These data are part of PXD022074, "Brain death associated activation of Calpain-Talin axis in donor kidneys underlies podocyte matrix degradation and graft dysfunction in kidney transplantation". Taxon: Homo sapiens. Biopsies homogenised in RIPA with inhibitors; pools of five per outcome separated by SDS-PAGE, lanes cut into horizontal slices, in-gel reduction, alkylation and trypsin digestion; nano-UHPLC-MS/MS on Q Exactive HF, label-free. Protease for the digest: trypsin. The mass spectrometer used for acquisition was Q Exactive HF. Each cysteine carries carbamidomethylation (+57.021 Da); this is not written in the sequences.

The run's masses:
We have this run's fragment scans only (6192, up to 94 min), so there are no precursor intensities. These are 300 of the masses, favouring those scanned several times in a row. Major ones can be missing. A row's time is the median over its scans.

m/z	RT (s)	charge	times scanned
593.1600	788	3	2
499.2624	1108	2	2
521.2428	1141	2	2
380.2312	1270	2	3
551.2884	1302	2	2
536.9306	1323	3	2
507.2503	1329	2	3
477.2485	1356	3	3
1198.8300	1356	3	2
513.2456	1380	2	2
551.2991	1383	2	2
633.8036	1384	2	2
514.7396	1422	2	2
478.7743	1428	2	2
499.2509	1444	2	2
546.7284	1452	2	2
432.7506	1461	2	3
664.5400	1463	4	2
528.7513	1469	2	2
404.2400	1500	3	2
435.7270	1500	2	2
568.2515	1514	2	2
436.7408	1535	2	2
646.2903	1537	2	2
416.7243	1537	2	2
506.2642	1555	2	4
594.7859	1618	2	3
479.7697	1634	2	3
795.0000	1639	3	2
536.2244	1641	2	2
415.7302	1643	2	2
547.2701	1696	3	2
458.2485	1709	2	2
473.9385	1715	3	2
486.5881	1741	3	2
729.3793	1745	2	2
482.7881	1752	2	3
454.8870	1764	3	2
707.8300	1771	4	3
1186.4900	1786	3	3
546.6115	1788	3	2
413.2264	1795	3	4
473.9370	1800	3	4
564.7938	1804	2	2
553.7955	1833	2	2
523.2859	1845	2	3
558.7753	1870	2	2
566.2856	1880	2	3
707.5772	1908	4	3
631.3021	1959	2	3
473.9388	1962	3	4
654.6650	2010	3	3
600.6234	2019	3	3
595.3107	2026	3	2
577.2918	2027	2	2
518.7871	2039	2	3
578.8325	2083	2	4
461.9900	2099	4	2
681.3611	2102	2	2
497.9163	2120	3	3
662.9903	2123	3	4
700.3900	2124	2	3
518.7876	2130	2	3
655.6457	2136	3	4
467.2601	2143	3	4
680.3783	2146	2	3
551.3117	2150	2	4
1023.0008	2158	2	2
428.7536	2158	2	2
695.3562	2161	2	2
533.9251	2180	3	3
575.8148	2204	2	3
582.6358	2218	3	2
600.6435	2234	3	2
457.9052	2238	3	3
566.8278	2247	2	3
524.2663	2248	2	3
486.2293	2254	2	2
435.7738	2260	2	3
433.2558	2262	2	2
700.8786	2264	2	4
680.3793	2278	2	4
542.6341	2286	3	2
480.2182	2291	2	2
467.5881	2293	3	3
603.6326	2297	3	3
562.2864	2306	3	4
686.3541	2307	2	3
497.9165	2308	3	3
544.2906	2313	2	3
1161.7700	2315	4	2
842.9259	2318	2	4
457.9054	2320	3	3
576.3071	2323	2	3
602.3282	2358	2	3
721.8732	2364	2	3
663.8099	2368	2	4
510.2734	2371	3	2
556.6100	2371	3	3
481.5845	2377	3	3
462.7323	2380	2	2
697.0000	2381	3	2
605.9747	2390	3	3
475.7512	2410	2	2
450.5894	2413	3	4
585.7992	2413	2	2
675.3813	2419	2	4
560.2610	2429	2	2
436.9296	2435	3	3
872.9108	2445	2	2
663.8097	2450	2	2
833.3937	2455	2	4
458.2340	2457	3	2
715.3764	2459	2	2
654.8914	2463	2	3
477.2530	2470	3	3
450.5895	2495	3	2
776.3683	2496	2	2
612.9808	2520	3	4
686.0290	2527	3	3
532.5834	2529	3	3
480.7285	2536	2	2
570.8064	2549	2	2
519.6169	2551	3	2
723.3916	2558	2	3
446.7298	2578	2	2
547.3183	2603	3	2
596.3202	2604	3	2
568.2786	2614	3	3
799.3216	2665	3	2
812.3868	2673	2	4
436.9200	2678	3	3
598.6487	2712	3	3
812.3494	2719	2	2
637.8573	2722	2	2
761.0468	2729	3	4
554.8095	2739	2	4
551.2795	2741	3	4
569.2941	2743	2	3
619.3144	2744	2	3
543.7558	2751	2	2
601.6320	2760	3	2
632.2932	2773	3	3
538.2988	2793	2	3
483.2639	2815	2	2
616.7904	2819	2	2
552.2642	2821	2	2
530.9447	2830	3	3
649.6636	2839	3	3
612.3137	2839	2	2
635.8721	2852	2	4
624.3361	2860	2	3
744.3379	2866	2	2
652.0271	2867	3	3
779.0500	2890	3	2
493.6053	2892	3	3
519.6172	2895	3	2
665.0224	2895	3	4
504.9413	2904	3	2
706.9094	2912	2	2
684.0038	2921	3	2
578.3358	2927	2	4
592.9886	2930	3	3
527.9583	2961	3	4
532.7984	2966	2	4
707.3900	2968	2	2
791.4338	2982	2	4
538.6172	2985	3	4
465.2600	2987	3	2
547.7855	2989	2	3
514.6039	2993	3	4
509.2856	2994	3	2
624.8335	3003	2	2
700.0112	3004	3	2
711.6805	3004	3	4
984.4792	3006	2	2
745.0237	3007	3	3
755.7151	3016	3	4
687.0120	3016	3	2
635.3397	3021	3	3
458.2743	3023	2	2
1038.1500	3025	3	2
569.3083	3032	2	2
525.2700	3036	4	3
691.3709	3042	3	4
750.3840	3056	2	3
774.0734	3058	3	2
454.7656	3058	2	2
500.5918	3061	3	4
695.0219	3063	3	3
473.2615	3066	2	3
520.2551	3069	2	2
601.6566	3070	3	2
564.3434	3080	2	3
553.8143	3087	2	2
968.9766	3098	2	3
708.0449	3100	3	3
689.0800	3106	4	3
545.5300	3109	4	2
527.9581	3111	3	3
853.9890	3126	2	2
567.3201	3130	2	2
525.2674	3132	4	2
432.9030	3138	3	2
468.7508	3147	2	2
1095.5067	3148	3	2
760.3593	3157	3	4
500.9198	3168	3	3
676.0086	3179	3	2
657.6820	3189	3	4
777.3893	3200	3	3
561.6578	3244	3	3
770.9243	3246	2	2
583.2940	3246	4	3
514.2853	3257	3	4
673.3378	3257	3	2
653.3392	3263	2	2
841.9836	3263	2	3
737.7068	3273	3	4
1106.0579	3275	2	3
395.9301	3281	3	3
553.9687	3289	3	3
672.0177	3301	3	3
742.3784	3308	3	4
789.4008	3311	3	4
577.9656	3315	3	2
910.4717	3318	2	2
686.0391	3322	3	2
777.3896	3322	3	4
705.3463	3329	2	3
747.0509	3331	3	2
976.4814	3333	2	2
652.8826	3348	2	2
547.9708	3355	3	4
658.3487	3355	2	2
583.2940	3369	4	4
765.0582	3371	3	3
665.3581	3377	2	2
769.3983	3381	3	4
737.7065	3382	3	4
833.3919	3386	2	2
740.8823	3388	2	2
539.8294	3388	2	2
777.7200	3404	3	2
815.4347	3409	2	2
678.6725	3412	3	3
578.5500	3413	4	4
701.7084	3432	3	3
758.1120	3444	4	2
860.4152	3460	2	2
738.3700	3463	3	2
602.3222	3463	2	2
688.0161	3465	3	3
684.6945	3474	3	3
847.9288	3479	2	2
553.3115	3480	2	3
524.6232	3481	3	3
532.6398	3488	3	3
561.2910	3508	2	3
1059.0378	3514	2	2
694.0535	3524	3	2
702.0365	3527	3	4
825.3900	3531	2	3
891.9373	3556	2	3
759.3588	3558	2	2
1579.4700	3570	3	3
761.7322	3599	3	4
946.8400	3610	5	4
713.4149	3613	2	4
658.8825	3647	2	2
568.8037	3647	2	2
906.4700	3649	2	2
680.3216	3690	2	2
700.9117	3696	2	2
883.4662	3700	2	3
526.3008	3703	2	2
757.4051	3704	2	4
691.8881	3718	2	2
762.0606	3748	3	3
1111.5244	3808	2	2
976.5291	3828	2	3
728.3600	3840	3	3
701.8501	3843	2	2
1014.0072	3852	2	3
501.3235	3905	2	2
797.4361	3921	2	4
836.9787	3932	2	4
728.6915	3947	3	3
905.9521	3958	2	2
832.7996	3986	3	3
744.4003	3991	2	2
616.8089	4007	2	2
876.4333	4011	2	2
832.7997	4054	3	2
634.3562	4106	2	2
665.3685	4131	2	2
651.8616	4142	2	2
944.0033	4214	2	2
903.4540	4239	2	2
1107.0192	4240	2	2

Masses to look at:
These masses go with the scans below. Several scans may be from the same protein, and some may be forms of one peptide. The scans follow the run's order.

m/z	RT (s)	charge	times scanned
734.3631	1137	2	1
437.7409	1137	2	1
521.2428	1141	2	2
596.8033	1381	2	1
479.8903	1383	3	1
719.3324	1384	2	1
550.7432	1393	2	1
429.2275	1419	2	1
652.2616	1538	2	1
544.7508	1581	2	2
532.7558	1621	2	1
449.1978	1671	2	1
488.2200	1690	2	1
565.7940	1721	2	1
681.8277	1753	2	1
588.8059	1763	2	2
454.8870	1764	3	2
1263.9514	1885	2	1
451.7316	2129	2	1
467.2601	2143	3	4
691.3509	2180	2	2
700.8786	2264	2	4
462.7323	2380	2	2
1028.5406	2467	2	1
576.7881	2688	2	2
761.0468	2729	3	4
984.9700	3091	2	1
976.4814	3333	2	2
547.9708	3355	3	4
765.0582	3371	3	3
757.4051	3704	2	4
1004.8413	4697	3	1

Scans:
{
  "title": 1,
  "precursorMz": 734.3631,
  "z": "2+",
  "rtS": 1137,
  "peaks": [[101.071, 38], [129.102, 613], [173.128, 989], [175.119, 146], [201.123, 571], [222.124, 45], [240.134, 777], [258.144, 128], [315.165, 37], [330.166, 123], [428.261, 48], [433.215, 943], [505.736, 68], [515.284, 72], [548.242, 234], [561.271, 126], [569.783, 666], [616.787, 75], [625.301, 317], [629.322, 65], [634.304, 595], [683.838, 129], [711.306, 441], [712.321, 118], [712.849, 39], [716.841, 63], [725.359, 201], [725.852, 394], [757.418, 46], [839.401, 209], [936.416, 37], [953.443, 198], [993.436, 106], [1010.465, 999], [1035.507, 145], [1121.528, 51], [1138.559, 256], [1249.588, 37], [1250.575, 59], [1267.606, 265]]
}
Sequence: TVEKGNKYDGSNR
Posterior probability: 99%
From: Low-density lipoprotein receptor-related protein 2 (LRP2, P98164)
Fragment ions:
- 173.128: a2
- 175.119: y1
- 201.123: b2
- 240.134: int EK-H2O
- 258.144: int EK
- 315.165: b6^2+
- 330.166: b3
- 428.261: int KGNK
- 433.215: y4
- 505.736: y9^2+
- 515.284: b5
- 548.242: y5
- 561.271: y10-NH3^2+
- 569.783: y10^2+
- 625.301: y11-H2O^2+
- 629.322: b6
- 634.304: y11^2+
- 683.838: y12^2+
- 711.306: y6
- 725.359: parent-H2O^2+
- 725.852: parent-NH3^2+
- 757.418: b7
- 839.401: y7
- 936.416: y8-NH3
- 953.443: y8
- 993.436: y9-NH3
- 1010.465: y9
- 1035.507: b9
- 1121.528: y10-NH3
- 1138.559: y10
- 1249.588: y11-H2O
- 1250.575: y11-NH3
- 1267.606: y11

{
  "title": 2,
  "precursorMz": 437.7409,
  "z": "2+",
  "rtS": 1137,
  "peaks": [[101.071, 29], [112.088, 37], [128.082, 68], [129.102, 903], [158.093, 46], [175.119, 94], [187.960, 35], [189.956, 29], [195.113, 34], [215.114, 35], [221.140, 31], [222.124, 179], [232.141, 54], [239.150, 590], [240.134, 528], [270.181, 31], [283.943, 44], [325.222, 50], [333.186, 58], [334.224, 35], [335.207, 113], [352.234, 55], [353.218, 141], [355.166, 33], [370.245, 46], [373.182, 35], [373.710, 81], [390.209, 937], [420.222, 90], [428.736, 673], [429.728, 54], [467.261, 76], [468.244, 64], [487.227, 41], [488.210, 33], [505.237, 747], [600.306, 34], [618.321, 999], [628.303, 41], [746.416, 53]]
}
Sequence: QKIDGTGR
Posterior probability: 99%
From: Low-density lipoprotein receptor-related protein 2 (LRP2, P98164)
Fragment ions:
- 101.071: a1
- 112.088: immonium R-NH3
- 158.093: y1-NH3
- 175.119: y1
- 215.114: y2-NH3
- 232.141: y2
- 239.150: b2-H2O
- 240.134: b2-NH3
- 333.186: y3
- 352.234: b3-H2O
- 353.218: b3-NH3
- 370.245: b3
- 373.182: y4-NH3
- 373.710: y7^2+
- 390.209: y4
- 428.736: parent-H2O^2+
- 467.261: b4-H2O
- 468.244: b4-NH3
- 487.227: y5-H2O
- 488.210: y5-NH3
- 505.237: y5
- 600.306: y6-H2O
- 618.321: y6
- 746.416: y7

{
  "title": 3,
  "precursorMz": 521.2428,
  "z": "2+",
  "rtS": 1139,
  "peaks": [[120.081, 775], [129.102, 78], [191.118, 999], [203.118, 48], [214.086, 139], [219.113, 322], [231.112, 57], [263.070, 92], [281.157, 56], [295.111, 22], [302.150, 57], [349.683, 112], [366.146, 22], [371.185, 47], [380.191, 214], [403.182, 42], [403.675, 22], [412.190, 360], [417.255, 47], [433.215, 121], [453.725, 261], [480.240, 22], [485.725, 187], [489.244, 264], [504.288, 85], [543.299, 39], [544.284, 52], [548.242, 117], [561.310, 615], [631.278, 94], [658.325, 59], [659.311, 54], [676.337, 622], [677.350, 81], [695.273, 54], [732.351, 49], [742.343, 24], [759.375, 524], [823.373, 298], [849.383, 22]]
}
Sequence: AFM(ox)DGSNRK
Posterior probability: 99%
From: Low-density lipoprotein receptor-related protein 2 (LRP2, P98164)
Fragment ions:
- 120.081: immonium F
- 129.102: y1-H2O
- 191.118: a2
- 219.113: b2
- 263.070: int M(ox)D
- 281.157: y5^2+
- 295.111: int FM(ox)
- 302.150: b3-CH4SO
- 366.146: b3
- 380.191: y7-CH4SO^2+
- 403.182: y7-H2O^2+
- 403.675: y7-NH3^2+
- 412.190: y7^2+
- 417.255: y3
- 453.725: y8-CH4SO^2+
- 485.725: y8^2+
- 489.244: parent-CH4SO^2+
- 504.288: y4
- 543.299: y5-H2O
- 544.284: y5-NH3
- 561.310: y5
- 658.325: y6-H2O
- 659.311: y6-NH3
- 676.337: y6
- 759.375: y7-CH4SO
- 823.373: y7

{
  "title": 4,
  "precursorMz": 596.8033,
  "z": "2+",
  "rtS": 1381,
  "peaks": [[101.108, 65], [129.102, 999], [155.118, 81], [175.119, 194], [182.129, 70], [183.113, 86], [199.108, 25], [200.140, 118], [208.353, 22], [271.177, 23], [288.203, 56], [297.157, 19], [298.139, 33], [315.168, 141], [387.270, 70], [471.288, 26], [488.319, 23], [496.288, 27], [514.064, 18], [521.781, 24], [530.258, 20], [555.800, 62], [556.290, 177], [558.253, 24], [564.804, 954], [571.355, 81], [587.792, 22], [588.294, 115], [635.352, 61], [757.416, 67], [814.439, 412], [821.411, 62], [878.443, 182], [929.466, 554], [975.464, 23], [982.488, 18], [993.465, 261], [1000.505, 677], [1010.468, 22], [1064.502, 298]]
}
Sequence: KADGGEM(ox)TVIR
Posterior probability: 99%
From: Low-density lipoprotein receptor-related protein 2 (LRP2, P98164)
Fragment ions:
- 101.108: a1
- 175.119: y1
- 182.129: b2-H2O
- 183.113: b2-NH3
- 200.140: b2
- 271.177: y2-NH3
- 288.203: y2
- 297.157: b3-H2O
- 298.139: b3-NH3
- 315.168: b3
- 387.270: y3
- 471.288: y4-NH3
- 488.319: y4
- 530.258: a6
- 558.253: b6
- 564.804: parent-CH4SO^2+
- 571.355: y5-CH4SO
- 587.792: parent-H2O^2+
- 588.294: parent-NH3^2+
- 635.352: y5
- 757.416: y7-CH4SO
- 814.439: y8-CH4SO
- 821.411: y7
- 878.443: y8
- 929.466: y9-CH4SO
- 975.464: y9-H2O
- 993.465: y9
- 1000.505: y10-CH4SO
- 1064.502: y10

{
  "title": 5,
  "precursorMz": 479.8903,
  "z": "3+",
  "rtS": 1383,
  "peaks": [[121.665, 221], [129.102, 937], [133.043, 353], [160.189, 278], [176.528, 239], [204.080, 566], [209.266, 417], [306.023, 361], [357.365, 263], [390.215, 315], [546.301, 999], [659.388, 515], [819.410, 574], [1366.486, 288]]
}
Sequence: CASGDKCIGVTNR
Posterior probability: 90%
From: Low-density lipoprotein receptor-related protein 2 (LRP2, P98164)
Fragment ions:
- 133.043: a1
- 204.080: a2
- 390.215: y3
- 546.301: y5
- 659.388: y6
- 819.410: y7

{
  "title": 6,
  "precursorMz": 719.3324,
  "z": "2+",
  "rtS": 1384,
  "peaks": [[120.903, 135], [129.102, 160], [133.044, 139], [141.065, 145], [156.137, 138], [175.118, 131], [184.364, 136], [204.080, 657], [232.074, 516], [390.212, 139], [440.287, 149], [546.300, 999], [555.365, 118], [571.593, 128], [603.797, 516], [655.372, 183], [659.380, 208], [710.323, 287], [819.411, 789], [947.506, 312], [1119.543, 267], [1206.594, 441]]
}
The same neutral mass as scan 5, at another charge and at about the same time. The peaks in common include scan 5's y3, y5, y6 and y7.
Sequence: CASGDKCIGVTNR
Posterior probability: 99%
From: Low-density lipoprotein receptor-related protein 2 (LRP2, P98164)
Fragment ions:
- 133.044: a1
- 175.118: y1
- 204.080: a2
- 232.074: b2
- 390.212: y3
- 546.300: y5
- 603.797: y11^2+
- 659.380: y6
- 710.323: parent-H2O^2+
- 819.411: y7
- 947.506: y8
- 1119.543: y10
- 1206.594: y11

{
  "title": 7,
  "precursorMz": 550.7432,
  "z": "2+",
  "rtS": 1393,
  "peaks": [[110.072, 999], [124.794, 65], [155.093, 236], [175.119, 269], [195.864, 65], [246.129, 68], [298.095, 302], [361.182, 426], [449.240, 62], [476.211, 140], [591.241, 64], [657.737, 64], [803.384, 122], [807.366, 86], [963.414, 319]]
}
Sequence: HCIVDN(deam)GER
Posterior probability: 98%
From: Low-density lipoprotein receptor-related protein 2 (LRP2, P98164)
Fragment ions:
- 110.072: immonium H
- 175.119: y1
- 298.095: b2
- 361.182: y3
- 476.211: y4
- 591.241: y5
- 803.384: y7
- 963.414: y8

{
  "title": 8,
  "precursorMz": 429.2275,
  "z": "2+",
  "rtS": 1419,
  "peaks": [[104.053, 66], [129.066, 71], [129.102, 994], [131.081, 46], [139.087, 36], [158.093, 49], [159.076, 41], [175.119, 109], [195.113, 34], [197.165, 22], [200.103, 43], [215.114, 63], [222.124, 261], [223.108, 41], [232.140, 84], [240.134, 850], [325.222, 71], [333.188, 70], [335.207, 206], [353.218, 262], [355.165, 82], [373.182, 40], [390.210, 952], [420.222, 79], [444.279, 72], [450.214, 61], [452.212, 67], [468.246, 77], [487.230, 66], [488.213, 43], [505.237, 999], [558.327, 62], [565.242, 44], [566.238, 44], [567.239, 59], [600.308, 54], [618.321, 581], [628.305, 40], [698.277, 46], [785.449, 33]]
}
Relative to scan 2, the neutral mass is about 17.03 Da lighter. The peaks in common include that scan's y1, y2, y3, y4, y5 and y6. Moved by the same mass: that scan's b3 to 353.218.
Sequence: (pyro)-QKIDGTGR
Posterior probability: 99%
From: Low-density lipoprotein receptor-related protein 2 (LRP2, P98164)
Fragment ions:
- 131.081: int GT-CO
- 158.093: y1-NH3
- 159.076: int GT
- 175.119: y1
- 215.114: y2-NH3
- 222.124: b2-H2O
- 223.108: b2-NH3
- 232.140: y2
- 240.134: b2
- 325.222: a3
- 333.188: y3
- 335.207: b3-H2O
- 353.218: b3
- 373.182: y4-NH3
- 390.210: y4
- 420.222: parent-H2O^2+
- 468.246: b4
- 487.230: y5-H2O
- 488.213: y5-NH3
- 505.237: y5
- 600.308: y6-H2O
- 618.321: y6
Probable second peptide in the scan: AGAVNPTVK (2+), giving b2 129.066, b3 200.103, y4 444.279, y5 558.327, y8 785.449

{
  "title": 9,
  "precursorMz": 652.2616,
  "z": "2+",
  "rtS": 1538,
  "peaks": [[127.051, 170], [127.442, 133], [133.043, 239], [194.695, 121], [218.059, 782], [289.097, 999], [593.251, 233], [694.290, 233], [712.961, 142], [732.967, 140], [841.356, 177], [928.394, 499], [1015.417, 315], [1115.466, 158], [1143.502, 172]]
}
Sequence: CGASSFTCSNGR
Posterior probability: 99%
From: Low-density lipoprotein receptor-related protein 2 (LRP2, P98164)
Fragment ions:
- 133.043: a1
- 218.059: b2
- 289.097: b3
- 593.251: y5
- 694.290: y6
- 841.356: y7
- 928.394: y8
- 1015.417: y9
- 1143.502: y11

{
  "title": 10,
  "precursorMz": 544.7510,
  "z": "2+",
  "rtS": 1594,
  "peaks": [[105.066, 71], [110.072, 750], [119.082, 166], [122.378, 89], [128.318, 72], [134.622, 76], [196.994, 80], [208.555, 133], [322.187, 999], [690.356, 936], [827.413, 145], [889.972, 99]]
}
Sequence: TCHPVGDFR
Posterior probability: 90%
From: Low-density lipoprotein receptor-related protein 2 (LRP2, P98164)
Fragment ions:
- 110.072: immonium H
- 322.187: y2
- 690.356: y6
- 827.413: y7

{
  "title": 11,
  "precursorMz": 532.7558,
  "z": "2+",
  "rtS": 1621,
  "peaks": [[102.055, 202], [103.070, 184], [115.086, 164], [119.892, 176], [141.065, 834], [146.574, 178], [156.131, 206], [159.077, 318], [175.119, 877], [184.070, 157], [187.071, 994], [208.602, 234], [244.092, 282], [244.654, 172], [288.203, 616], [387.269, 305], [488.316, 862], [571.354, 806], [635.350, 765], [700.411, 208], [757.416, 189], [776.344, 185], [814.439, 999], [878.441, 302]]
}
Against scan 4, this peptide measures about 128.10 Da lighter. The peaks in common include that scan's y1, y2, y3, y4, y5 and y8. Shifted by that mass: that scan's b3 to 187.071 (b2 here).
Sequence: ADGGEM(ox)TVIR
Posterior probability: 99%
From: Low-density lipoprotein receptor-related protein 2 (LRP2, P98164)
Fragment ions:
- 102.055: immonium E
- 159.077: a2
- 175.119: y1
- 187.071: b2
- 244.092: b3
- 288.203: y2
- 387.269: y3
- 488.316: y4
- 571.354: y5-CH4SO
- 635.350: y5
- 757.416: y7-CH4SO
- 814.439: y8-CH4SO
- 878.441: y8

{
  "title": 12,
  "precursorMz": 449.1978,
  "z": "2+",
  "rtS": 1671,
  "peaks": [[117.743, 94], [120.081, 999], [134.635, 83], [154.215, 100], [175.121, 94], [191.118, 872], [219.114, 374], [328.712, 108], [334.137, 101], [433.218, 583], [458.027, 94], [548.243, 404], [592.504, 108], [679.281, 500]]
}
Sequence: AFMDGSNR
Posterior probability: 99%
From: Low-density lipoprotein receptor-related protein 2 (LRP2, P98164)
Fragment ions:
- 120.081: immonium F
- 175.121: y1
- 191.118: a2
- 219.114: b2
- 433.218: y4
- 548.243: y5
- 679.281: y6

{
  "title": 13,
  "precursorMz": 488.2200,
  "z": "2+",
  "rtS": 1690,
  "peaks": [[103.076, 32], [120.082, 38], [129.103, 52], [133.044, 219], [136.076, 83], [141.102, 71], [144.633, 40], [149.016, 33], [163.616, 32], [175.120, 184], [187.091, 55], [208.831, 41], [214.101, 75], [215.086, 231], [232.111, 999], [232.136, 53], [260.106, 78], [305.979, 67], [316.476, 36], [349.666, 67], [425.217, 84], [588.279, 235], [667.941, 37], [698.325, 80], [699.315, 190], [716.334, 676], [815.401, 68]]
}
Sequence: CVQYSYR
Posterior probability: 99%
From: Low-density lipoprotein receptor-related protein 2 (LRP2, P98164)
Fragment ions:
- 133.044: a1
- 136.076: immonium Y
- 175.120: y1
- 232.111: a2
- 260.106: b2
- 349.666: y5-H2O^2+
- 425.217: y3
- 588.279: y4
- 698.325: y5-H2O
- 699.315: y5-NH3
- 716.334: y5
- 815.401: y6

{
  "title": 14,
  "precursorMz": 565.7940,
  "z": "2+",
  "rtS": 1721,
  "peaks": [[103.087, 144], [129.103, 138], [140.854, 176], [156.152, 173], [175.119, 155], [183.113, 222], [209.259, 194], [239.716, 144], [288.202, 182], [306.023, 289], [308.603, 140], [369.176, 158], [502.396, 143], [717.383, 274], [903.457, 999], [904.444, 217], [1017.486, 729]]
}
Sequence: INGENSEVIR
Posterior probability: 99%
From: Low-density lipoprotein receptor-related protein 2 (LRP2, P98164)
Fragment ions:
- 175.119: y1
- 288.202: y2
- 717.383: y6
- 903.457: y8
- 1017.486: y9

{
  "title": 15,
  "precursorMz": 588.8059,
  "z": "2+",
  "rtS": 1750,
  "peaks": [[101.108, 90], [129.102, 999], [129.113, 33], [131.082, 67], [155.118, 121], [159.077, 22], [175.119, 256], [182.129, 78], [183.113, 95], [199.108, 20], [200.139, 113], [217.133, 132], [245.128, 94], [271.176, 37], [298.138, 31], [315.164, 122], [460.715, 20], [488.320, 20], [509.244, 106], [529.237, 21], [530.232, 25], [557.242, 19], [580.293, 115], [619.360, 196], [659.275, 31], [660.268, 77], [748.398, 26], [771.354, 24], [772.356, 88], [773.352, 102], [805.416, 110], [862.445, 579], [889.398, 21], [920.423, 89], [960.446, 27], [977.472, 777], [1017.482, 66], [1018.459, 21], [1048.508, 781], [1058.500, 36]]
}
Against scan 4, this peptide measures about 15.99 Da lighter. Shared peaks include that scan's b2, b3, y1 and y4. Moved by the same mass: scan 4's y5 to 619.360, y7 to 805.416, y8 to 862.445, y9 to 977.472, y10 to 1048.508.
Sequence: KADGGEMTVIR
Posterior probability: 99%
From: Low-density lipoprotein receptor-related protein 2 (LRP2, P98164)
Fragment ions:
- 101.108: a1
- 129.113: immonium R
- 175.119: y1
- 182.129: b2-H2O
- 183.113: b2-NH3
- 200.139: b2
- 271.176: y2-NH3
- 298.138: b3-NH3
- 315.164: b3
- 488.320: y4
- 580.293: parent-NH3^2+
- 619.360: y5
- 748.398: y6
- 805.416: y7
- 862.445: y8
- 889.398: b9
- 960.446: y9-NH3
- 977.472: y9
- 1048.508: y10

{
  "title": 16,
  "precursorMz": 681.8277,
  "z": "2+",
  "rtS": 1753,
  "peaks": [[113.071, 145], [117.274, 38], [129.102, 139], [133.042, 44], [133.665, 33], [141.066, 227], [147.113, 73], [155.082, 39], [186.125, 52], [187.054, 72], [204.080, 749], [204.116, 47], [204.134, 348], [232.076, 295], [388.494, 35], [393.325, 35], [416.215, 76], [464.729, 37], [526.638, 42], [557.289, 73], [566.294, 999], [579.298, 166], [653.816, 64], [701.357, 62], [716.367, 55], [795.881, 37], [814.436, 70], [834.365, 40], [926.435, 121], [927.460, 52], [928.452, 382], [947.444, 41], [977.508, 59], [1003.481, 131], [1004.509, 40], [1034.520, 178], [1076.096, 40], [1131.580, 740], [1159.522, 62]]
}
Sequence: CAPGYLREPDGK
Posterior probability: 99%
From: Low-density lipoprotein receptor-related protein 2 (LRP2, P98164)
Fragment ions:
- 129.102: y1-H2O
- 133.042: a1
- 147.113: y1
- 155.082: int PG
- 186.125: y2-H2O
- 204.080: a2
- 204.134: y2
- 232.076: b2
- 416.215: y4
- 557.289: y10-H2O^2+
- 566.294: y10^2+
- 701.357: y6
- 814.436: y7
- 947.444: b8
- 977.508: y8
- 1034.520: y9
- 1131.580: y10
- 1159.522: b10

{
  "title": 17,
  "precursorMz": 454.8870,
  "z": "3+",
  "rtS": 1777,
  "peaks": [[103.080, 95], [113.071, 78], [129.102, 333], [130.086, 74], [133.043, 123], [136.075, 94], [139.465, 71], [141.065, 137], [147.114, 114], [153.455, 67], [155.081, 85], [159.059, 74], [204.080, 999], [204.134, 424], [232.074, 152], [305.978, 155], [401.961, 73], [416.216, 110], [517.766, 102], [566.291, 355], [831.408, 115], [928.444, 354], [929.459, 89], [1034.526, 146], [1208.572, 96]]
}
Same neutral mass as scan 16, in a different charge state and at about the same time. Recurring here: scan 16's b2, y1, y2, y4, y9 and y10^2+.
Sequence: CAPGYLREPDGK
Posterior probability: 90%
From: Low-density lipoprotein receptor-related protein 2 (LRP2, P98164)
Fragment ions:
- 129.102: y1-H2O
- 130.086: y1-NH3
- 133.043: a1
- 136.075: immonium Y
- 147.114: y1
- 155.081: int PG
- 204.080: a2
- 204.134: y2
- 232.074: b2
- 416.216: y4
- 517.766: y9^2+
- 566.291: y10^2+
- 1034.526: y9

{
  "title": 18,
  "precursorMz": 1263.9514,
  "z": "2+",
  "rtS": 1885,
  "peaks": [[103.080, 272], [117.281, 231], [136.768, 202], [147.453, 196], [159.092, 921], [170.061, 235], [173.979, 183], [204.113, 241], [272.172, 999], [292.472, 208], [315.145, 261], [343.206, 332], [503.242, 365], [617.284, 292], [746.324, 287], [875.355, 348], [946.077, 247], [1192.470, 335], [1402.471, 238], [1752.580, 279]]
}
Sequence: WQCDGQNDCGDNSDEENCAPR
Posterior probability: 90%
From: Low-density lipoprotein receptor-related protein 2 (LRP2, P98164)
Fragment ions:
- 159.092: immonium W
- 272.172: y2
- 315.145: b2
- 343.206: y3
- 503.242: y4
- 617.284: y5
- 746.324: y6
- 875.355: y7

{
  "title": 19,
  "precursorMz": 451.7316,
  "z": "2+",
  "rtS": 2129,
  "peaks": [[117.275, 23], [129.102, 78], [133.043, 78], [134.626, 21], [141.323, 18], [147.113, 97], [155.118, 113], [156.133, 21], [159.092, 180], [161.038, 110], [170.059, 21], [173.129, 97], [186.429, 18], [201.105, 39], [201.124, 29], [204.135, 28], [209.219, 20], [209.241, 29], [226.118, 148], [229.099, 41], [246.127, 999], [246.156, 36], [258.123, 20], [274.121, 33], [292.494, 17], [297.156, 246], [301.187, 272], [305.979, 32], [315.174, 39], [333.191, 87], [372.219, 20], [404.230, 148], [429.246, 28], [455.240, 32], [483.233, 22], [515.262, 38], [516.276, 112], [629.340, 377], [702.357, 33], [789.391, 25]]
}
Sequence: CIPQAWK
Posterior probability: 90%
From: Low-density lipoprotein receptor-related protein 2 (LRP2, P98164)
Fragment ions:
- 129.102: y1-H2O
- 133.043: a1
- 147.113: y1
- 159.092: immonium W
- 226.118: int PQ
- 246.127: a2
- 258.123: int AW
- 274.121: b2
- 297.156: int PQA
- 315.174: y5^2+
- 333.191: y2
- 404.230: y3
- 483.233: int PQAW
- 515.262: y4-NH3
- 629.340: y5

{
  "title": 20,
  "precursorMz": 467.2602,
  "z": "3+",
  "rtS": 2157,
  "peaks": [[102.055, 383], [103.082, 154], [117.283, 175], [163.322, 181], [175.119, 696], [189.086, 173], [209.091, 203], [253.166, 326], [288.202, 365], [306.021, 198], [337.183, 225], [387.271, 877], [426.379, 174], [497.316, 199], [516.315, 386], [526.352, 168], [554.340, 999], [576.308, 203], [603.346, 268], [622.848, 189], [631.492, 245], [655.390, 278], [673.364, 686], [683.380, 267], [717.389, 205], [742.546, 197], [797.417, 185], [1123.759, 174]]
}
Relative to scan 14, this peptide measures about 269.19 Da heavier. The peaks in common include that scan's y1, y2 and y6.
Sequence: IRINGENSEVIR
Posterior probability: 99%
From: Low-density lipoprotein receptor-related protein 2 (LRP2, P98164)
Fragment ions:
- 102.055: immonium E
- 175.119: y1
- 253.166: b2-NH3
- 288.202: y2
- 387.271: y3
- 497.316: b4
- 516.315: y4
- 554.340: b5
- 603.346: y5
- 655.390: a6
- 683.380: b6
- 717.389: y6
- 797.417: b7

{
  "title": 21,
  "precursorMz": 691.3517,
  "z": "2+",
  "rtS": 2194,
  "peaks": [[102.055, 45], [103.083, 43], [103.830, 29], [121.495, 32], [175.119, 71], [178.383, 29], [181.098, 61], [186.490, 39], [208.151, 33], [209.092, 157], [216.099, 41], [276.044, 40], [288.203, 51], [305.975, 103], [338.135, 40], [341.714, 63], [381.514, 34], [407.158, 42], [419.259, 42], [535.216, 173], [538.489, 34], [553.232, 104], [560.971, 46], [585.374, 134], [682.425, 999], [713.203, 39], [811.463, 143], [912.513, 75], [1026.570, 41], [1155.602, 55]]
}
Sequence: EPENTEPPTVIR
Posterior probability: 99%
From: Low-density lipoprotein receptor-related protein 2 (LRP2, P98164)
Fragment ions:
- 102.055: a1
- 175.119: y1
- 209.092: b2-H2O
- 216.099: int NT
- 288.203: y2
- 338.135: b3-H2O
- 341.714: y6^2+
- 553.232: b5-H2O
- 585.374: y5
- 682.425: y6
- 811.463: y7
- 912.513: y8
- 1026.570: y9
- 1155.602: y10

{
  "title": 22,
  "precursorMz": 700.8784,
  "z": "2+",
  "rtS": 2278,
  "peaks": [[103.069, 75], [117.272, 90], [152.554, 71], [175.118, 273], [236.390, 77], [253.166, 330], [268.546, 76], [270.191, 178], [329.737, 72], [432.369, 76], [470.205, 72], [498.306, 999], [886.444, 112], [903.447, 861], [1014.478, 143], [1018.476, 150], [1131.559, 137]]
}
Sequence: IRIN(deam)GENSEVIR
Posterior probability: 90%
From: Low-density lipoprotein receptor-related protein 2 (LRP2, P98164)
Fragment ions:
- 175.118: y1
- 253.166: b2-NH3
- 270.191: b2
- 498.306: b4
- 903.447: y8
- 1014.478: b9
- 1018.476: y9
- 1131.559: y10

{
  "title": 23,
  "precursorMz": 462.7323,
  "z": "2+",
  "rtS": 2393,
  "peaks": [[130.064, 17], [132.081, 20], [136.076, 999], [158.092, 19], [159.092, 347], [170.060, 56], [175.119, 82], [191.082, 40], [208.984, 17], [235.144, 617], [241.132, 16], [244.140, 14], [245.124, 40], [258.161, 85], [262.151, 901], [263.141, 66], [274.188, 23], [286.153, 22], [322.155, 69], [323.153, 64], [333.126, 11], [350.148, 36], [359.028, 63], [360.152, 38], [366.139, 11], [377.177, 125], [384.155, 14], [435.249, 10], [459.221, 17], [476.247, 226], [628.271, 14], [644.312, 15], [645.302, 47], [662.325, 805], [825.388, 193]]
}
Sequence: VYWVDSR
Posterior probability: 99%
From: Low-density lipoprotein receptor-related protein 2 (LRP2, P98164)
Fragment ions:
- 136.076: immonium Y
- 158.092: y1-NH3
- 159.092: immonium W
- 175.119: y1
- 235.144: a2
- 244.140: y2-H2O
- 258.161: int WV-CO
- 262.151: y2
- 263.141: b2
- 286.153: int WV
- 322.155: int YW-CO
- 323.153: y5-NH3^2+
- 350.148: int YW
- 360.152: y3-NH3
- 377.177: y3
- 459.221: y4-NH3
- 476.247: y4
- 644.312: y5-H2O
- 645.302: b5-H2O
- 662.325: y5
- 825.388: y6

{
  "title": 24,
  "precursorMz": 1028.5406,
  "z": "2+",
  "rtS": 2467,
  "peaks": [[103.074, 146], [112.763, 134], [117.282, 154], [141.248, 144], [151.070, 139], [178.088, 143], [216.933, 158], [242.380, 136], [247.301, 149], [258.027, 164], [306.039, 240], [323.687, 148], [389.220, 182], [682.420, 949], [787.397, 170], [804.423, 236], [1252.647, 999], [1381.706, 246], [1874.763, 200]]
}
Sequence: IFQASKEPENTEPPTVIR
Posterior probability: 60%
From: Low-density lipoprotein receptor-related protein 2 (LRP2, P98164), if the peptide is right
Fragment ions:
- 389.220: b3
- 682.420: y6
- 787.397: b7-NH3
- 804.423: b7
- 1252.647: y11
- 1381.706: y12

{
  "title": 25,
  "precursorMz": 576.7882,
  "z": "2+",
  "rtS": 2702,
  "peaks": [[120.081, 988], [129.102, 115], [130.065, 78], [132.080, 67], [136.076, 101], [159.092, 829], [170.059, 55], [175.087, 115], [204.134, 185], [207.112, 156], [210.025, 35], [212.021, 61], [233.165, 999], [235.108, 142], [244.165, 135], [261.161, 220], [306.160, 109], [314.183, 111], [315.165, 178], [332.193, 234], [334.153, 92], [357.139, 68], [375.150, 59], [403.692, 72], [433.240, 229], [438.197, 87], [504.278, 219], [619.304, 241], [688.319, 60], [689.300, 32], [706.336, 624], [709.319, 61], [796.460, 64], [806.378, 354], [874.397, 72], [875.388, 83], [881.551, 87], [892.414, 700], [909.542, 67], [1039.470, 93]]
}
Sequence: IFWSDATQGK
Posterior probability: 99%
From: Low-density lipoprotein receptor-related protein 2 (LRP2, P98164)
Fragment ions:
- 120.081: immonium F
- 129.102: y1-H2O
- 159.092: immonium W
- 204.134: y2
- 233.165: a2
- 261.161: b2
- 306.160: int FW-CO
- 314.183: y3-H2O
- 315.165: y3-NH3
- 332.193: y3
- 334.153: int FW
- 375.150: int SDAT
- 433.240: y4
- 438.197: y8-NH3^2+
- 504.278: y5
- 619.304: y6
- 688.319: y7-H2O
- 689.300: y7-NH3
- 706.336: y7
- 874.397: y8-H2O
- 875.388: y8-NH3
- 892.414: y8

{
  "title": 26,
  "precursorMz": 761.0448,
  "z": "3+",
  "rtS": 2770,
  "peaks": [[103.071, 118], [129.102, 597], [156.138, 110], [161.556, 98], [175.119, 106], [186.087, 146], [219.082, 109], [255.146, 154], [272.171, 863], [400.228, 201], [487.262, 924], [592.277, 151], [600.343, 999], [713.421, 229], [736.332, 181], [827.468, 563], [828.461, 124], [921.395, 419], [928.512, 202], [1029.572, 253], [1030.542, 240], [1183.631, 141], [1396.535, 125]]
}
Sequence: ANKYDGSGQIAM(ox)TTNLLSQPR
Posterior probability: 99%
From: Low-density lipoprotein receptor-related protein 2 (LRP2, P98164)
Fragment ions:
- 175.119: y1
- 186.087: b2
- 255.146: y2-NH3
- 272.171: y2
- 400.228: y3
- 487.262: y4
- 592.277: b5
- 600.343: y5
- 713.421: y6
- 736.332: b7
- 827.468: y7
- 921.395: b9
- 928.512: y8
- 1029.572: y9
- 1183.631: y11-CH4SO

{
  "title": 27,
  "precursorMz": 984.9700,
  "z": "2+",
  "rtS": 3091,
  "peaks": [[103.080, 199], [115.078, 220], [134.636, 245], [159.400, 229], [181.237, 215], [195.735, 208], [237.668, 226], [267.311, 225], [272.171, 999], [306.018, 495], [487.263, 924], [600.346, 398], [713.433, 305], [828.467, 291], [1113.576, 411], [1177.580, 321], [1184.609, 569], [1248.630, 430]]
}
Compared with scan 26, this peptide measures about 312.19 Da lighter. The peaks in common include scan 26's y2, y4, y5 and y6.
Sequence: YDGSGQIAM(ox)TTN(deam)LLSQPR
Posterior probability: 90%
From: Low-density lipoprotein receptor-related protein 2 (LRP2, P98164)
Fragment ions:
- 272.171: y2
- 487.263: y4
- 600.346: y5
- 713.433: y6
- 828.467: y7
- 1177.580: y10
- 1248.630: y11

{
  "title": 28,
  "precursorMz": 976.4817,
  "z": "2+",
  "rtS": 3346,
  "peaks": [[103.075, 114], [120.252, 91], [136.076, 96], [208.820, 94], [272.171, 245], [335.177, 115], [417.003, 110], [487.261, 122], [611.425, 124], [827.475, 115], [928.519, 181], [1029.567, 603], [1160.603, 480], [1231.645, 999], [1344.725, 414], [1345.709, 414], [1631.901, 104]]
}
Relative to scan 27, the neutral mass is about 16.98 Da lighter. Recurring here: scan 27's y2 and y4. Shifted by that mass: that scan's y10 to 1160.603, y11 to 1231.645.
Sequence: YDGSGQIAMTTNLLSQPR
Posterior probability: 90%
From: Low-density lipoprotein receptor-related protein 2 (LRP2, P98164)
Fragment ions:
- 136.076: immonium Y
- 272.171: y2
- 487.261: y4
- 827.475: y7
- 928.519: y8
- 1029.567: y9
- 1160.603: y10
- 1231.645: y11
- 1344.725: y12

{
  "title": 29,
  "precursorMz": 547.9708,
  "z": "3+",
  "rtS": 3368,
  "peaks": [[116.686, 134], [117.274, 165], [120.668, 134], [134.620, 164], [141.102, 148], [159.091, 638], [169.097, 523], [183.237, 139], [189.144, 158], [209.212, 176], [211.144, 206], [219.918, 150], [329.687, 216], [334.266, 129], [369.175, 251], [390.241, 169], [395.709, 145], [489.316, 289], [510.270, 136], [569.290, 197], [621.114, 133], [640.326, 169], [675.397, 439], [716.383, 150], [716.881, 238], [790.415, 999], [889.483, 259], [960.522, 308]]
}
Sequence: LPAAESLAVDWVSRK
Posterior probability: 99%
From: Low-density lipoprotein receptor-related protein 2 (LRP2, P98164)
Fragment ions:
- 141.102: int PA-CO
- 159.091: immonium W
- 169.097: int PA
- 211.144: b2
- 329.687: y5-NH3^2+
- 369.175: int PAAE
- 390.241: y3
- 395.709: y6^2+
- 489.316: y4
- 510.270: y14^3+
- 569.290: b6
- 675.397: y5
- 716.383: y13^2+
- 716.881: y13^2+ 13C
- 790.415: y6
- 889.483: y7
- 960.522: y8

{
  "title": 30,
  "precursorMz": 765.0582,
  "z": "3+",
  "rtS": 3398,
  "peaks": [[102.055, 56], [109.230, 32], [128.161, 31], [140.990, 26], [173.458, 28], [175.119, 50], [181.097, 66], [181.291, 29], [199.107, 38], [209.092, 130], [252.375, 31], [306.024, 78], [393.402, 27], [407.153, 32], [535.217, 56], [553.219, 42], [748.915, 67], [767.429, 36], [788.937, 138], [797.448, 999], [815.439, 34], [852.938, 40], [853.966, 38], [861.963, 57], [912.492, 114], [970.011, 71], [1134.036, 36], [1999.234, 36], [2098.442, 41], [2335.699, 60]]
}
Sequence: EPENTEPPTVIRDNINWLR
Posterior probability: 90%
From: Low-density lipoprotein receptor-related protein 2 (LRP2, P98164)
Fragment ions:
- 102.055: a1
- 175.119: y1
- 199.107: a2
- 209.092: b2-H2O
- 553.219: b5-H2O
- 748.915: y12^2+
- 788.937: y13-NH3^2+
- 797.448: y13^2+
- 815.439: y6
- 861.963: y14^2+
- 912.492: y15^2+

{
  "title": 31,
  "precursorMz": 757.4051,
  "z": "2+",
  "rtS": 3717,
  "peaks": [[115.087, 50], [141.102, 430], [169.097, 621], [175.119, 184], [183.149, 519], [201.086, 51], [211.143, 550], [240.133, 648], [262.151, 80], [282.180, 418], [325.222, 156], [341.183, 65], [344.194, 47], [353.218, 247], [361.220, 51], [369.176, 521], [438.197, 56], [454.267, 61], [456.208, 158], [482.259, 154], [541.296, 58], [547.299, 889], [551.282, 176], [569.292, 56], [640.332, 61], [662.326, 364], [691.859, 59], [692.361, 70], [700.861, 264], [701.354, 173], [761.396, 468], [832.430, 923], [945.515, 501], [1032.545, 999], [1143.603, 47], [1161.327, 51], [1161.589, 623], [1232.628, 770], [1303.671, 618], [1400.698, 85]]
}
Relative to scan 29, the neutral mass is about 128.09 Da lighter. The peaks in common include scan 29's b2 and b6. Shifted by that mass: scan 29's y3 to 262.151 (y2 here), y4 to 361.220 (y3 here), y5 to 547.299 (y4 here), y6 to 662.326 (y5 here), y7 to 761.396 (y6 here).
Sequence: LPAAESLAVDWVSR
Posterior probability: 99%
From: Low-density lipoprotein receptor-related protein 2 (LRP2, P98164)
Fragment ions:
- 141.102: int PA-CO
- 169.097: int PA
- 175.119: y1
- 183.149: a2
- 201.086: int AE
- 211.143: b2
- 240.133: int PAA
- 262.151: y2
- 282.180: b3
- 325.222: a4
- 344.194: y3-NH3
- 353.218: b4
- 361.220: y3
- 369.176: int PAAE
- 454.267: a5
- 456.208: int PAAES
- 482.259: b5
- 541.296: a6
- 547.299: y4
- 551.282: b6-H2O
- 569.292: b6
- 662.326: y5
- 691.859: y13-H2O^2+
- 692.361: y13-H2O^2+ 13C
- 700.861: y13^2+
- 761.396: y6
- 832.430: y7
- 945.515: y8
- 1032.545: y9
- 1161.589: y10
- 1232.628: y11
- 1303.671: y12

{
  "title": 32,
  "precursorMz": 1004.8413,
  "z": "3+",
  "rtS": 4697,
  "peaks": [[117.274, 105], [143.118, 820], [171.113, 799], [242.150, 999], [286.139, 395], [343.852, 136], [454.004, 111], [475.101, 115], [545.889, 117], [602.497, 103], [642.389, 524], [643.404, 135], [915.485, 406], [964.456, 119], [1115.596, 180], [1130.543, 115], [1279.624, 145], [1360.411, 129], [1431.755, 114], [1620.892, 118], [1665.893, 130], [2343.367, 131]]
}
Sequence: GIAVDPTVGYLFFSDWESLSGEPKLER
Posterior probability: 60%
From: Low-density lipoprotein receptor-related protein 2 (LRP2, P98164), if the peptide is right
Fragment ions:
- 143.118: a2
- 171.113: b2
- 242.150: b3
- 286.139: int AVD
- 642.389: y5
- 915.485: y8
- 1115.596: y10
- 1130.543: y19^2+

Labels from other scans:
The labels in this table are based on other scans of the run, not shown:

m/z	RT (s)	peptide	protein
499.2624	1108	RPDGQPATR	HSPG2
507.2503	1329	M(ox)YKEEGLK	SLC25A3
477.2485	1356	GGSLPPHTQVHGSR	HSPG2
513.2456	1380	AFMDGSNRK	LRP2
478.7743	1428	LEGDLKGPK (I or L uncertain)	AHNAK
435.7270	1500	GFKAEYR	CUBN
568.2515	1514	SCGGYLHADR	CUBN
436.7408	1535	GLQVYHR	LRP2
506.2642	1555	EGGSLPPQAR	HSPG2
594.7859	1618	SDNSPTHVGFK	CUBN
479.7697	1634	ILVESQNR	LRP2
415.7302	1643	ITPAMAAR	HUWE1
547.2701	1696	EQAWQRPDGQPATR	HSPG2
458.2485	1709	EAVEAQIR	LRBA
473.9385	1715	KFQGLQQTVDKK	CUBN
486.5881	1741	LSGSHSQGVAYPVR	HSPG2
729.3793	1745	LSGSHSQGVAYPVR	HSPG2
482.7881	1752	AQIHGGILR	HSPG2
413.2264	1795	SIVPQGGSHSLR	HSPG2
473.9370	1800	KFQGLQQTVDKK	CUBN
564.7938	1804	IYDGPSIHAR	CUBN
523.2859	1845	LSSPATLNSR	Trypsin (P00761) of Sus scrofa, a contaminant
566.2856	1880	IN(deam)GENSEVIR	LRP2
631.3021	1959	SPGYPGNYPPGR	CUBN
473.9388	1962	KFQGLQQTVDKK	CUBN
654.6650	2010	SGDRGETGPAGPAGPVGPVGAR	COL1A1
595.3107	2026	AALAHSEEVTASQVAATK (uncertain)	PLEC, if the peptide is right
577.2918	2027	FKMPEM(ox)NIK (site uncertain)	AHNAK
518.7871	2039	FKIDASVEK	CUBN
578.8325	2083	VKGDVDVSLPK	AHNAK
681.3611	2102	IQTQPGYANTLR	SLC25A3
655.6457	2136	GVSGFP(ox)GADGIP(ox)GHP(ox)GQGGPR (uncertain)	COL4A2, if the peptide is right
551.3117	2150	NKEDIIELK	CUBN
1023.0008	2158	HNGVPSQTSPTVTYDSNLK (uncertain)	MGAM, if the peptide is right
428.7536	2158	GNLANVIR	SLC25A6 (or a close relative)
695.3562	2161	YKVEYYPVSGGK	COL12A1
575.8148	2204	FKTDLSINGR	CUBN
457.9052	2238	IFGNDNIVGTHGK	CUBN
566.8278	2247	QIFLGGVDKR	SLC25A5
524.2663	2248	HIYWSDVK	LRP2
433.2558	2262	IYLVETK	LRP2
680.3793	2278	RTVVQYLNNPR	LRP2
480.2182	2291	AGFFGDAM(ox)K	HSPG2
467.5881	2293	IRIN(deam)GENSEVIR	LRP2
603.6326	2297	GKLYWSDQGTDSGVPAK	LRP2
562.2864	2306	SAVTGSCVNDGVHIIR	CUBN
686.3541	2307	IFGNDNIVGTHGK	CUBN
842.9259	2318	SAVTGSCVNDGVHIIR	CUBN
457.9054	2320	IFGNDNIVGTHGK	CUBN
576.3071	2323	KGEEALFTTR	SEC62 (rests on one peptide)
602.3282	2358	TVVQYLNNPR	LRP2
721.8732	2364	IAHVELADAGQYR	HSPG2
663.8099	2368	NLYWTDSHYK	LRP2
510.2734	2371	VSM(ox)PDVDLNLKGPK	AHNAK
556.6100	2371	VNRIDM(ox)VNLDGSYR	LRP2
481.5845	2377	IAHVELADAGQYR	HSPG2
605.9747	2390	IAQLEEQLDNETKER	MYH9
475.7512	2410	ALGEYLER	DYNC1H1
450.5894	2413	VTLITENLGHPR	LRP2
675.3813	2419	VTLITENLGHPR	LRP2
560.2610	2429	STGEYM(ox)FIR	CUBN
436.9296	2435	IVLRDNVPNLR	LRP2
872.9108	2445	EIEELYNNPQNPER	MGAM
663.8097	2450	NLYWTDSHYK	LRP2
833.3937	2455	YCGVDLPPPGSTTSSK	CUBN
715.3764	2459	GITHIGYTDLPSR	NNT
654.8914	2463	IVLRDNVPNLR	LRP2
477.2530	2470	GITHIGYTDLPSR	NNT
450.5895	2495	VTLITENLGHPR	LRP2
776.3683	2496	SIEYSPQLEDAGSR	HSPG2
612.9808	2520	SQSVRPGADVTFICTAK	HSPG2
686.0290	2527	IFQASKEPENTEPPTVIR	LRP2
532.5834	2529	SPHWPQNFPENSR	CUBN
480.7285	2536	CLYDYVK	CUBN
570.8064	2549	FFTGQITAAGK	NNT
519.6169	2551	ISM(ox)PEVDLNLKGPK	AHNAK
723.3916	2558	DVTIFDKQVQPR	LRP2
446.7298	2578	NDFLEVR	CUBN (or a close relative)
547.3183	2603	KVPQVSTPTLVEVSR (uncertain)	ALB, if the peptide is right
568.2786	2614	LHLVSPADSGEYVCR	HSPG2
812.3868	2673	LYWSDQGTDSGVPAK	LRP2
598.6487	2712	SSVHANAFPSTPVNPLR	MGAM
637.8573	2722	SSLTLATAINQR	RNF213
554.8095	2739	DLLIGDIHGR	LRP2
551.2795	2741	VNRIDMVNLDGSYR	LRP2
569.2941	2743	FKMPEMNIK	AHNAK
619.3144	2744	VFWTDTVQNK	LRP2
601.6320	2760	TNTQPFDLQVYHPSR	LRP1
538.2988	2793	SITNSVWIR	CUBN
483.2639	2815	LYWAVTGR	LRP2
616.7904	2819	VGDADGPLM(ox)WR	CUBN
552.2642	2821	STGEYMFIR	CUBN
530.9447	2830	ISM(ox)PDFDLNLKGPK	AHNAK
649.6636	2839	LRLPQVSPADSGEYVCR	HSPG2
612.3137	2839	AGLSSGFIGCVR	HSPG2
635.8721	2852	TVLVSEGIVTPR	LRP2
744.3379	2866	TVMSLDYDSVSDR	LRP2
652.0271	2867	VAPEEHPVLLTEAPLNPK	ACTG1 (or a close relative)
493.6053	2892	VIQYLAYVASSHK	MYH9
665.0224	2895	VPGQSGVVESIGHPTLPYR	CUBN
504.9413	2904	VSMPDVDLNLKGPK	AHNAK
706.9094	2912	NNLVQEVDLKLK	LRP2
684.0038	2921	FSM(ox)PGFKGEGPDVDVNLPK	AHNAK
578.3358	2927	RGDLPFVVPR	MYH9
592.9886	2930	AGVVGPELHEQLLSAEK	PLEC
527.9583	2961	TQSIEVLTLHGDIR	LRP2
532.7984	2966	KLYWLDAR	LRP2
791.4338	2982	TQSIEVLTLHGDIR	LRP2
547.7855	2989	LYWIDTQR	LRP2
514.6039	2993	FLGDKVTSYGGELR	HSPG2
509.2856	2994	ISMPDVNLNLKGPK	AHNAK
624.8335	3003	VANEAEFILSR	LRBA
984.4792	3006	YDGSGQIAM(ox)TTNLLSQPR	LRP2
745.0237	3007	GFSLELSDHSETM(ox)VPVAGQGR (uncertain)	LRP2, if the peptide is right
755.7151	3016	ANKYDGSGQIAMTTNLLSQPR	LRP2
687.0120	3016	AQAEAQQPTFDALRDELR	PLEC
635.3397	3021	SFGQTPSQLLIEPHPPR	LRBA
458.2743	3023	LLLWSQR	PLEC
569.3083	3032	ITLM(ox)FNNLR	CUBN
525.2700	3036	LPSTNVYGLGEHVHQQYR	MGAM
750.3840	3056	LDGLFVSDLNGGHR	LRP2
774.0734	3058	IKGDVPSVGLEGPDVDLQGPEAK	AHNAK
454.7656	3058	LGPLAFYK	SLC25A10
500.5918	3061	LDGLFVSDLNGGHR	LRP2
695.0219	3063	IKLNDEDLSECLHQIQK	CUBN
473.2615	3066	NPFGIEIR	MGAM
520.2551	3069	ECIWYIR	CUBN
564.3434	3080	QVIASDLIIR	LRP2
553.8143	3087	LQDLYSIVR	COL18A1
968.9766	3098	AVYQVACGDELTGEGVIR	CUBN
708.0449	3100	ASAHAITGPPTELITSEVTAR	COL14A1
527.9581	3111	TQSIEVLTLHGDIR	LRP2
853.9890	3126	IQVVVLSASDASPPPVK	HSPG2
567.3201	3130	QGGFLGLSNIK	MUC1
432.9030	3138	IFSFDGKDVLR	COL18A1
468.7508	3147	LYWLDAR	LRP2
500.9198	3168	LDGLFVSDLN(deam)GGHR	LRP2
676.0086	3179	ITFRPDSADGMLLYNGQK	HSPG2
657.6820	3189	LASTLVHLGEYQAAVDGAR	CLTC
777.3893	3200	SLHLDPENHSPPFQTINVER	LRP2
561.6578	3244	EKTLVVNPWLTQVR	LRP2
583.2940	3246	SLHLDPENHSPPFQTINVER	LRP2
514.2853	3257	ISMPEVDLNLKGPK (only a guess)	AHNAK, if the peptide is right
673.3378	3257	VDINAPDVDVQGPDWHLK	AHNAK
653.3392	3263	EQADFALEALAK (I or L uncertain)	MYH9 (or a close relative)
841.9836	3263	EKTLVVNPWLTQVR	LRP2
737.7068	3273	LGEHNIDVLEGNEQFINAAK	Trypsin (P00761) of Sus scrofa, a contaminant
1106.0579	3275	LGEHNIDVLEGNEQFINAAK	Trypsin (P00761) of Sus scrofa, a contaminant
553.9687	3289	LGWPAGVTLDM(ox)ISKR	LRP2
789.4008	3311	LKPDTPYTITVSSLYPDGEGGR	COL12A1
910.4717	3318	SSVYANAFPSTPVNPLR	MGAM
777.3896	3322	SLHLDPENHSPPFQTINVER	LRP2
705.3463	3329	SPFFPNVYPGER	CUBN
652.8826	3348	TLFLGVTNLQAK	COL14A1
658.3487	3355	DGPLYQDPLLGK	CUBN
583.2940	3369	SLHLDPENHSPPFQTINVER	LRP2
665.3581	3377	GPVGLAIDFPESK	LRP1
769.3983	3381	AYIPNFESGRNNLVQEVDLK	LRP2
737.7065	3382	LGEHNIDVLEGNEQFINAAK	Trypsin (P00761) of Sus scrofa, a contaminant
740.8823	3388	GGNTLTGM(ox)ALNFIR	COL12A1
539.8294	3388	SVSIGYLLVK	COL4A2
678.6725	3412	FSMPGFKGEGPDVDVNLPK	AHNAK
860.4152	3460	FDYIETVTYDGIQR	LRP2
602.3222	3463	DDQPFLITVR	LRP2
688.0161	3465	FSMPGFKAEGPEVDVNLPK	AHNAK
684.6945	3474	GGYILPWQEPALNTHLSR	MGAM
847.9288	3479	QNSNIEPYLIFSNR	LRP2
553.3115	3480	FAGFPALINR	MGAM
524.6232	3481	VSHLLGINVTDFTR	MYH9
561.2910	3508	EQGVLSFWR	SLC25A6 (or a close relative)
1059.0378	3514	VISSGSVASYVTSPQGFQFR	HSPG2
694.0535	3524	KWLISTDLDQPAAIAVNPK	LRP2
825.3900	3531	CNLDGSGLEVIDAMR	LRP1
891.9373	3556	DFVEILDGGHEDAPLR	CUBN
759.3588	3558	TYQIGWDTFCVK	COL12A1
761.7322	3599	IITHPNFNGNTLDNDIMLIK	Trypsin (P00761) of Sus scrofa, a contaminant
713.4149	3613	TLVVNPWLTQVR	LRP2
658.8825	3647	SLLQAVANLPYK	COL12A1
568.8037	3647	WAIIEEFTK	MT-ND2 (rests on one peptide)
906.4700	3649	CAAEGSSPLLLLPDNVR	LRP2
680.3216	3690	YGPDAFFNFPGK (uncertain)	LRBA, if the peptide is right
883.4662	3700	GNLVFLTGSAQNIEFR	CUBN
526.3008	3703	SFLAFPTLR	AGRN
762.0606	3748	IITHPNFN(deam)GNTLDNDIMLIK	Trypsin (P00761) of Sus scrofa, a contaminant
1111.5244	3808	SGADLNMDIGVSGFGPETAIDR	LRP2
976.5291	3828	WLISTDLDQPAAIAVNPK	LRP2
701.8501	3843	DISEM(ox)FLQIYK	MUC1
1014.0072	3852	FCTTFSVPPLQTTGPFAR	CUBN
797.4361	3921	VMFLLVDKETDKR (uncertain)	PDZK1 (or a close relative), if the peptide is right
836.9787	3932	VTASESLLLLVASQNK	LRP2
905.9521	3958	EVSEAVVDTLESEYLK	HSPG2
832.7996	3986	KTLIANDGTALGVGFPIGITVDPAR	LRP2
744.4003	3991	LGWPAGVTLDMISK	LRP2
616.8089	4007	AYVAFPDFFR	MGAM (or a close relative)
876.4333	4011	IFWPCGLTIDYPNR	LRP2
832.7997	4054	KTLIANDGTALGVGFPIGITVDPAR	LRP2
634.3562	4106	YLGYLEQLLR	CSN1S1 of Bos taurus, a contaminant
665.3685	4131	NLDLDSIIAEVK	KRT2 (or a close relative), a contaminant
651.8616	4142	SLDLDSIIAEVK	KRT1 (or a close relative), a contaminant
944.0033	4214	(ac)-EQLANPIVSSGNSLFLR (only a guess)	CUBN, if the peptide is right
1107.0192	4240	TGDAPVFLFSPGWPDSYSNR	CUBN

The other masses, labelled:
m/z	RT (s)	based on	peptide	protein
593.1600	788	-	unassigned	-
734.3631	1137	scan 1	TVEKGNKYDGSNR	LRP2
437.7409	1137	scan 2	QKIDGTGR	LRP2
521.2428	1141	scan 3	AFM(ox)DGSNRK	LRP2
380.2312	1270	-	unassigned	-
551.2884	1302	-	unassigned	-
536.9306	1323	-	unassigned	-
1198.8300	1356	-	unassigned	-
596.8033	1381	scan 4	KADGGEM(ox)TVIR	LRP2
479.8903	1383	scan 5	CASGDKCIGVTNR	LRP2
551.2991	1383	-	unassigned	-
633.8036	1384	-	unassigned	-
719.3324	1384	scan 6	CASGDKCIGVTNR	LRP2
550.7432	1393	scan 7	HCIVDN(deam)GER	LRP2
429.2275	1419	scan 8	(pyro)-QKIDGTGR	LRP2
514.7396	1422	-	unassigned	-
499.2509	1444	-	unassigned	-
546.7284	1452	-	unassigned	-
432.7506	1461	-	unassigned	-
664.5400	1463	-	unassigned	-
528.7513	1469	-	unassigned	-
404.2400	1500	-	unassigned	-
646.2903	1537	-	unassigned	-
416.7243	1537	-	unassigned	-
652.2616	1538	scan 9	CGASSFTCSNGR	LRP2
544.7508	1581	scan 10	TCHPVGDFR	LRP2
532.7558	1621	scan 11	ADGGEM(ox)TVIR	LRP2
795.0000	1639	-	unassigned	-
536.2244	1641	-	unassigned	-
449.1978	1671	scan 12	AFMDGSNR	LRP2
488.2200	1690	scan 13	CVQYSYR	LRP2
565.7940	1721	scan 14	INGENSEVIR	LRP2
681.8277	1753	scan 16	CAPGYLREPDGK	LRP2
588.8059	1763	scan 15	KADGGEMTVIR	LRP2
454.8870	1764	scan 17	CAPGYLREPDGK	LRP2
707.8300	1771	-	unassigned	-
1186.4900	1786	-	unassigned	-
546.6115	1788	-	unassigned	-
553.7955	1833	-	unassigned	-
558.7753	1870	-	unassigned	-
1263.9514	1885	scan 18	WQCDGQNDCGDNSDEENCAPR	LRP2
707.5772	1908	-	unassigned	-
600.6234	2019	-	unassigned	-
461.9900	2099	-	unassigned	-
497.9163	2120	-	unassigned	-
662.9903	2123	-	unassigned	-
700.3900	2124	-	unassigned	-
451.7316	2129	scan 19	CIPQAWK	LRP2
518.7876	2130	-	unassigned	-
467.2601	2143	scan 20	IRINGENSEVIR	LRP2
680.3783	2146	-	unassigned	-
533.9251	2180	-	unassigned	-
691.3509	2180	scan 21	EPENTEPPTVIR	LRP2
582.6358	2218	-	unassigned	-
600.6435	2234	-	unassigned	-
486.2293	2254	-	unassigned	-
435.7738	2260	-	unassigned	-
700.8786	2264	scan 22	IRIN(deam)GENSEVIR	LRP2
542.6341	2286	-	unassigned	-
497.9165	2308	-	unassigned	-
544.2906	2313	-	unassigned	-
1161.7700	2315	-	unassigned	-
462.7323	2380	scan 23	VYWVDSR	LRP2
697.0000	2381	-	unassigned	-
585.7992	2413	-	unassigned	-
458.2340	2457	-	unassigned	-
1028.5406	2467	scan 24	IFQASKEPENTEPPTVIR (uncertain)	LRP2, if the peptide is right
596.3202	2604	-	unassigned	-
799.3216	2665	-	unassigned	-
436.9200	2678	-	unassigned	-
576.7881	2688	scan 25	IFWSDATQGK	LRP2
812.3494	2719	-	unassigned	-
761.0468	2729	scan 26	ANKYDGSGQIAM(ox)TTNLLSQPR	LRP2
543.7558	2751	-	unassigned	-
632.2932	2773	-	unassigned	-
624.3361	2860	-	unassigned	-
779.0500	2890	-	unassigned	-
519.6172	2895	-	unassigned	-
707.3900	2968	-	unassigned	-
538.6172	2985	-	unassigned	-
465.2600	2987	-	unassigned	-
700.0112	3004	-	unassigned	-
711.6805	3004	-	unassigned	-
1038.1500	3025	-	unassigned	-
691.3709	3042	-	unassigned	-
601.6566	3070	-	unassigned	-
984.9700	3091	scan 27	YDGSGQIAM(ox)TTN(deam)LLSQPR	LRP2
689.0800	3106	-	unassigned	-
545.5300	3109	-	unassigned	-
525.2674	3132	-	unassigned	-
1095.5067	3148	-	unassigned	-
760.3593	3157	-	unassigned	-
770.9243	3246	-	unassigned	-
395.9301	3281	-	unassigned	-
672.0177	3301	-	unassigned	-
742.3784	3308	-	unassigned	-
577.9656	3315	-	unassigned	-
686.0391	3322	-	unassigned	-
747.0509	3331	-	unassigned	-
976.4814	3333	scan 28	YDGSGQIAMTTNLLSQPR	LRP2
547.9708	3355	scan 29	LPAAESLAVDWVSRK	LRP2
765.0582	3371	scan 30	EPENTEPPTVIRDNINWLR	LRP2
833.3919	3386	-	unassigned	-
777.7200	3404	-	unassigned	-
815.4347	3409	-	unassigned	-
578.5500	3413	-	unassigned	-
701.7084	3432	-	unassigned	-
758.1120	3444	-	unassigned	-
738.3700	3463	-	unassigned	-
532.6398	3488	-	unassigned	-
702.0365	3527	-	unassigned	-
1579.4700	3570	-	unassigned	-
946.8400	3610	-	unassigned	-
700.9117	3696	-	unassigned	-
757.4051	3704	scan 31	LPAAESLAVDWVSR	LRP2
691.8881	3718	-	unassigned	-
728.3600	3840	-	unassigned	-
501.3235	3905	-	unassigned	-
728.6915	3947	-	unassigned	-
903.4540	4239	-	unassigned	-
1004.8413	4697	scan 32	GIAVDPTVGYLFFSDWESLSGEPKLER (uncertain)	LRP2, if the peptide is right

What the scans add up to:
- Scans 1, 2, 3, 4, 5, 6, 7, 8, 9, 10, 11, 12, 13, 14, 15, 16, 17, 18, 19, 20, 21, 22, 23, 25, 26, 27, 28, 29, 30 and 31: 24 peptides of Low-density lipoprotein receptor-related protein 2 (LRP2, P98164). These scans cover residues 541-549, 571-577, 768-775, 941-951, 1194-1206, 1480-1489, 2261-2272, 2306-2324, 2618-2638, 2691-2711, 2753-2759, 3178-3189, 3269-3283, 3429-3441, 3647-3653, 3718-3726 and 3737-3757 of its 4655 residues. Scans 24 and 32 may belong here too.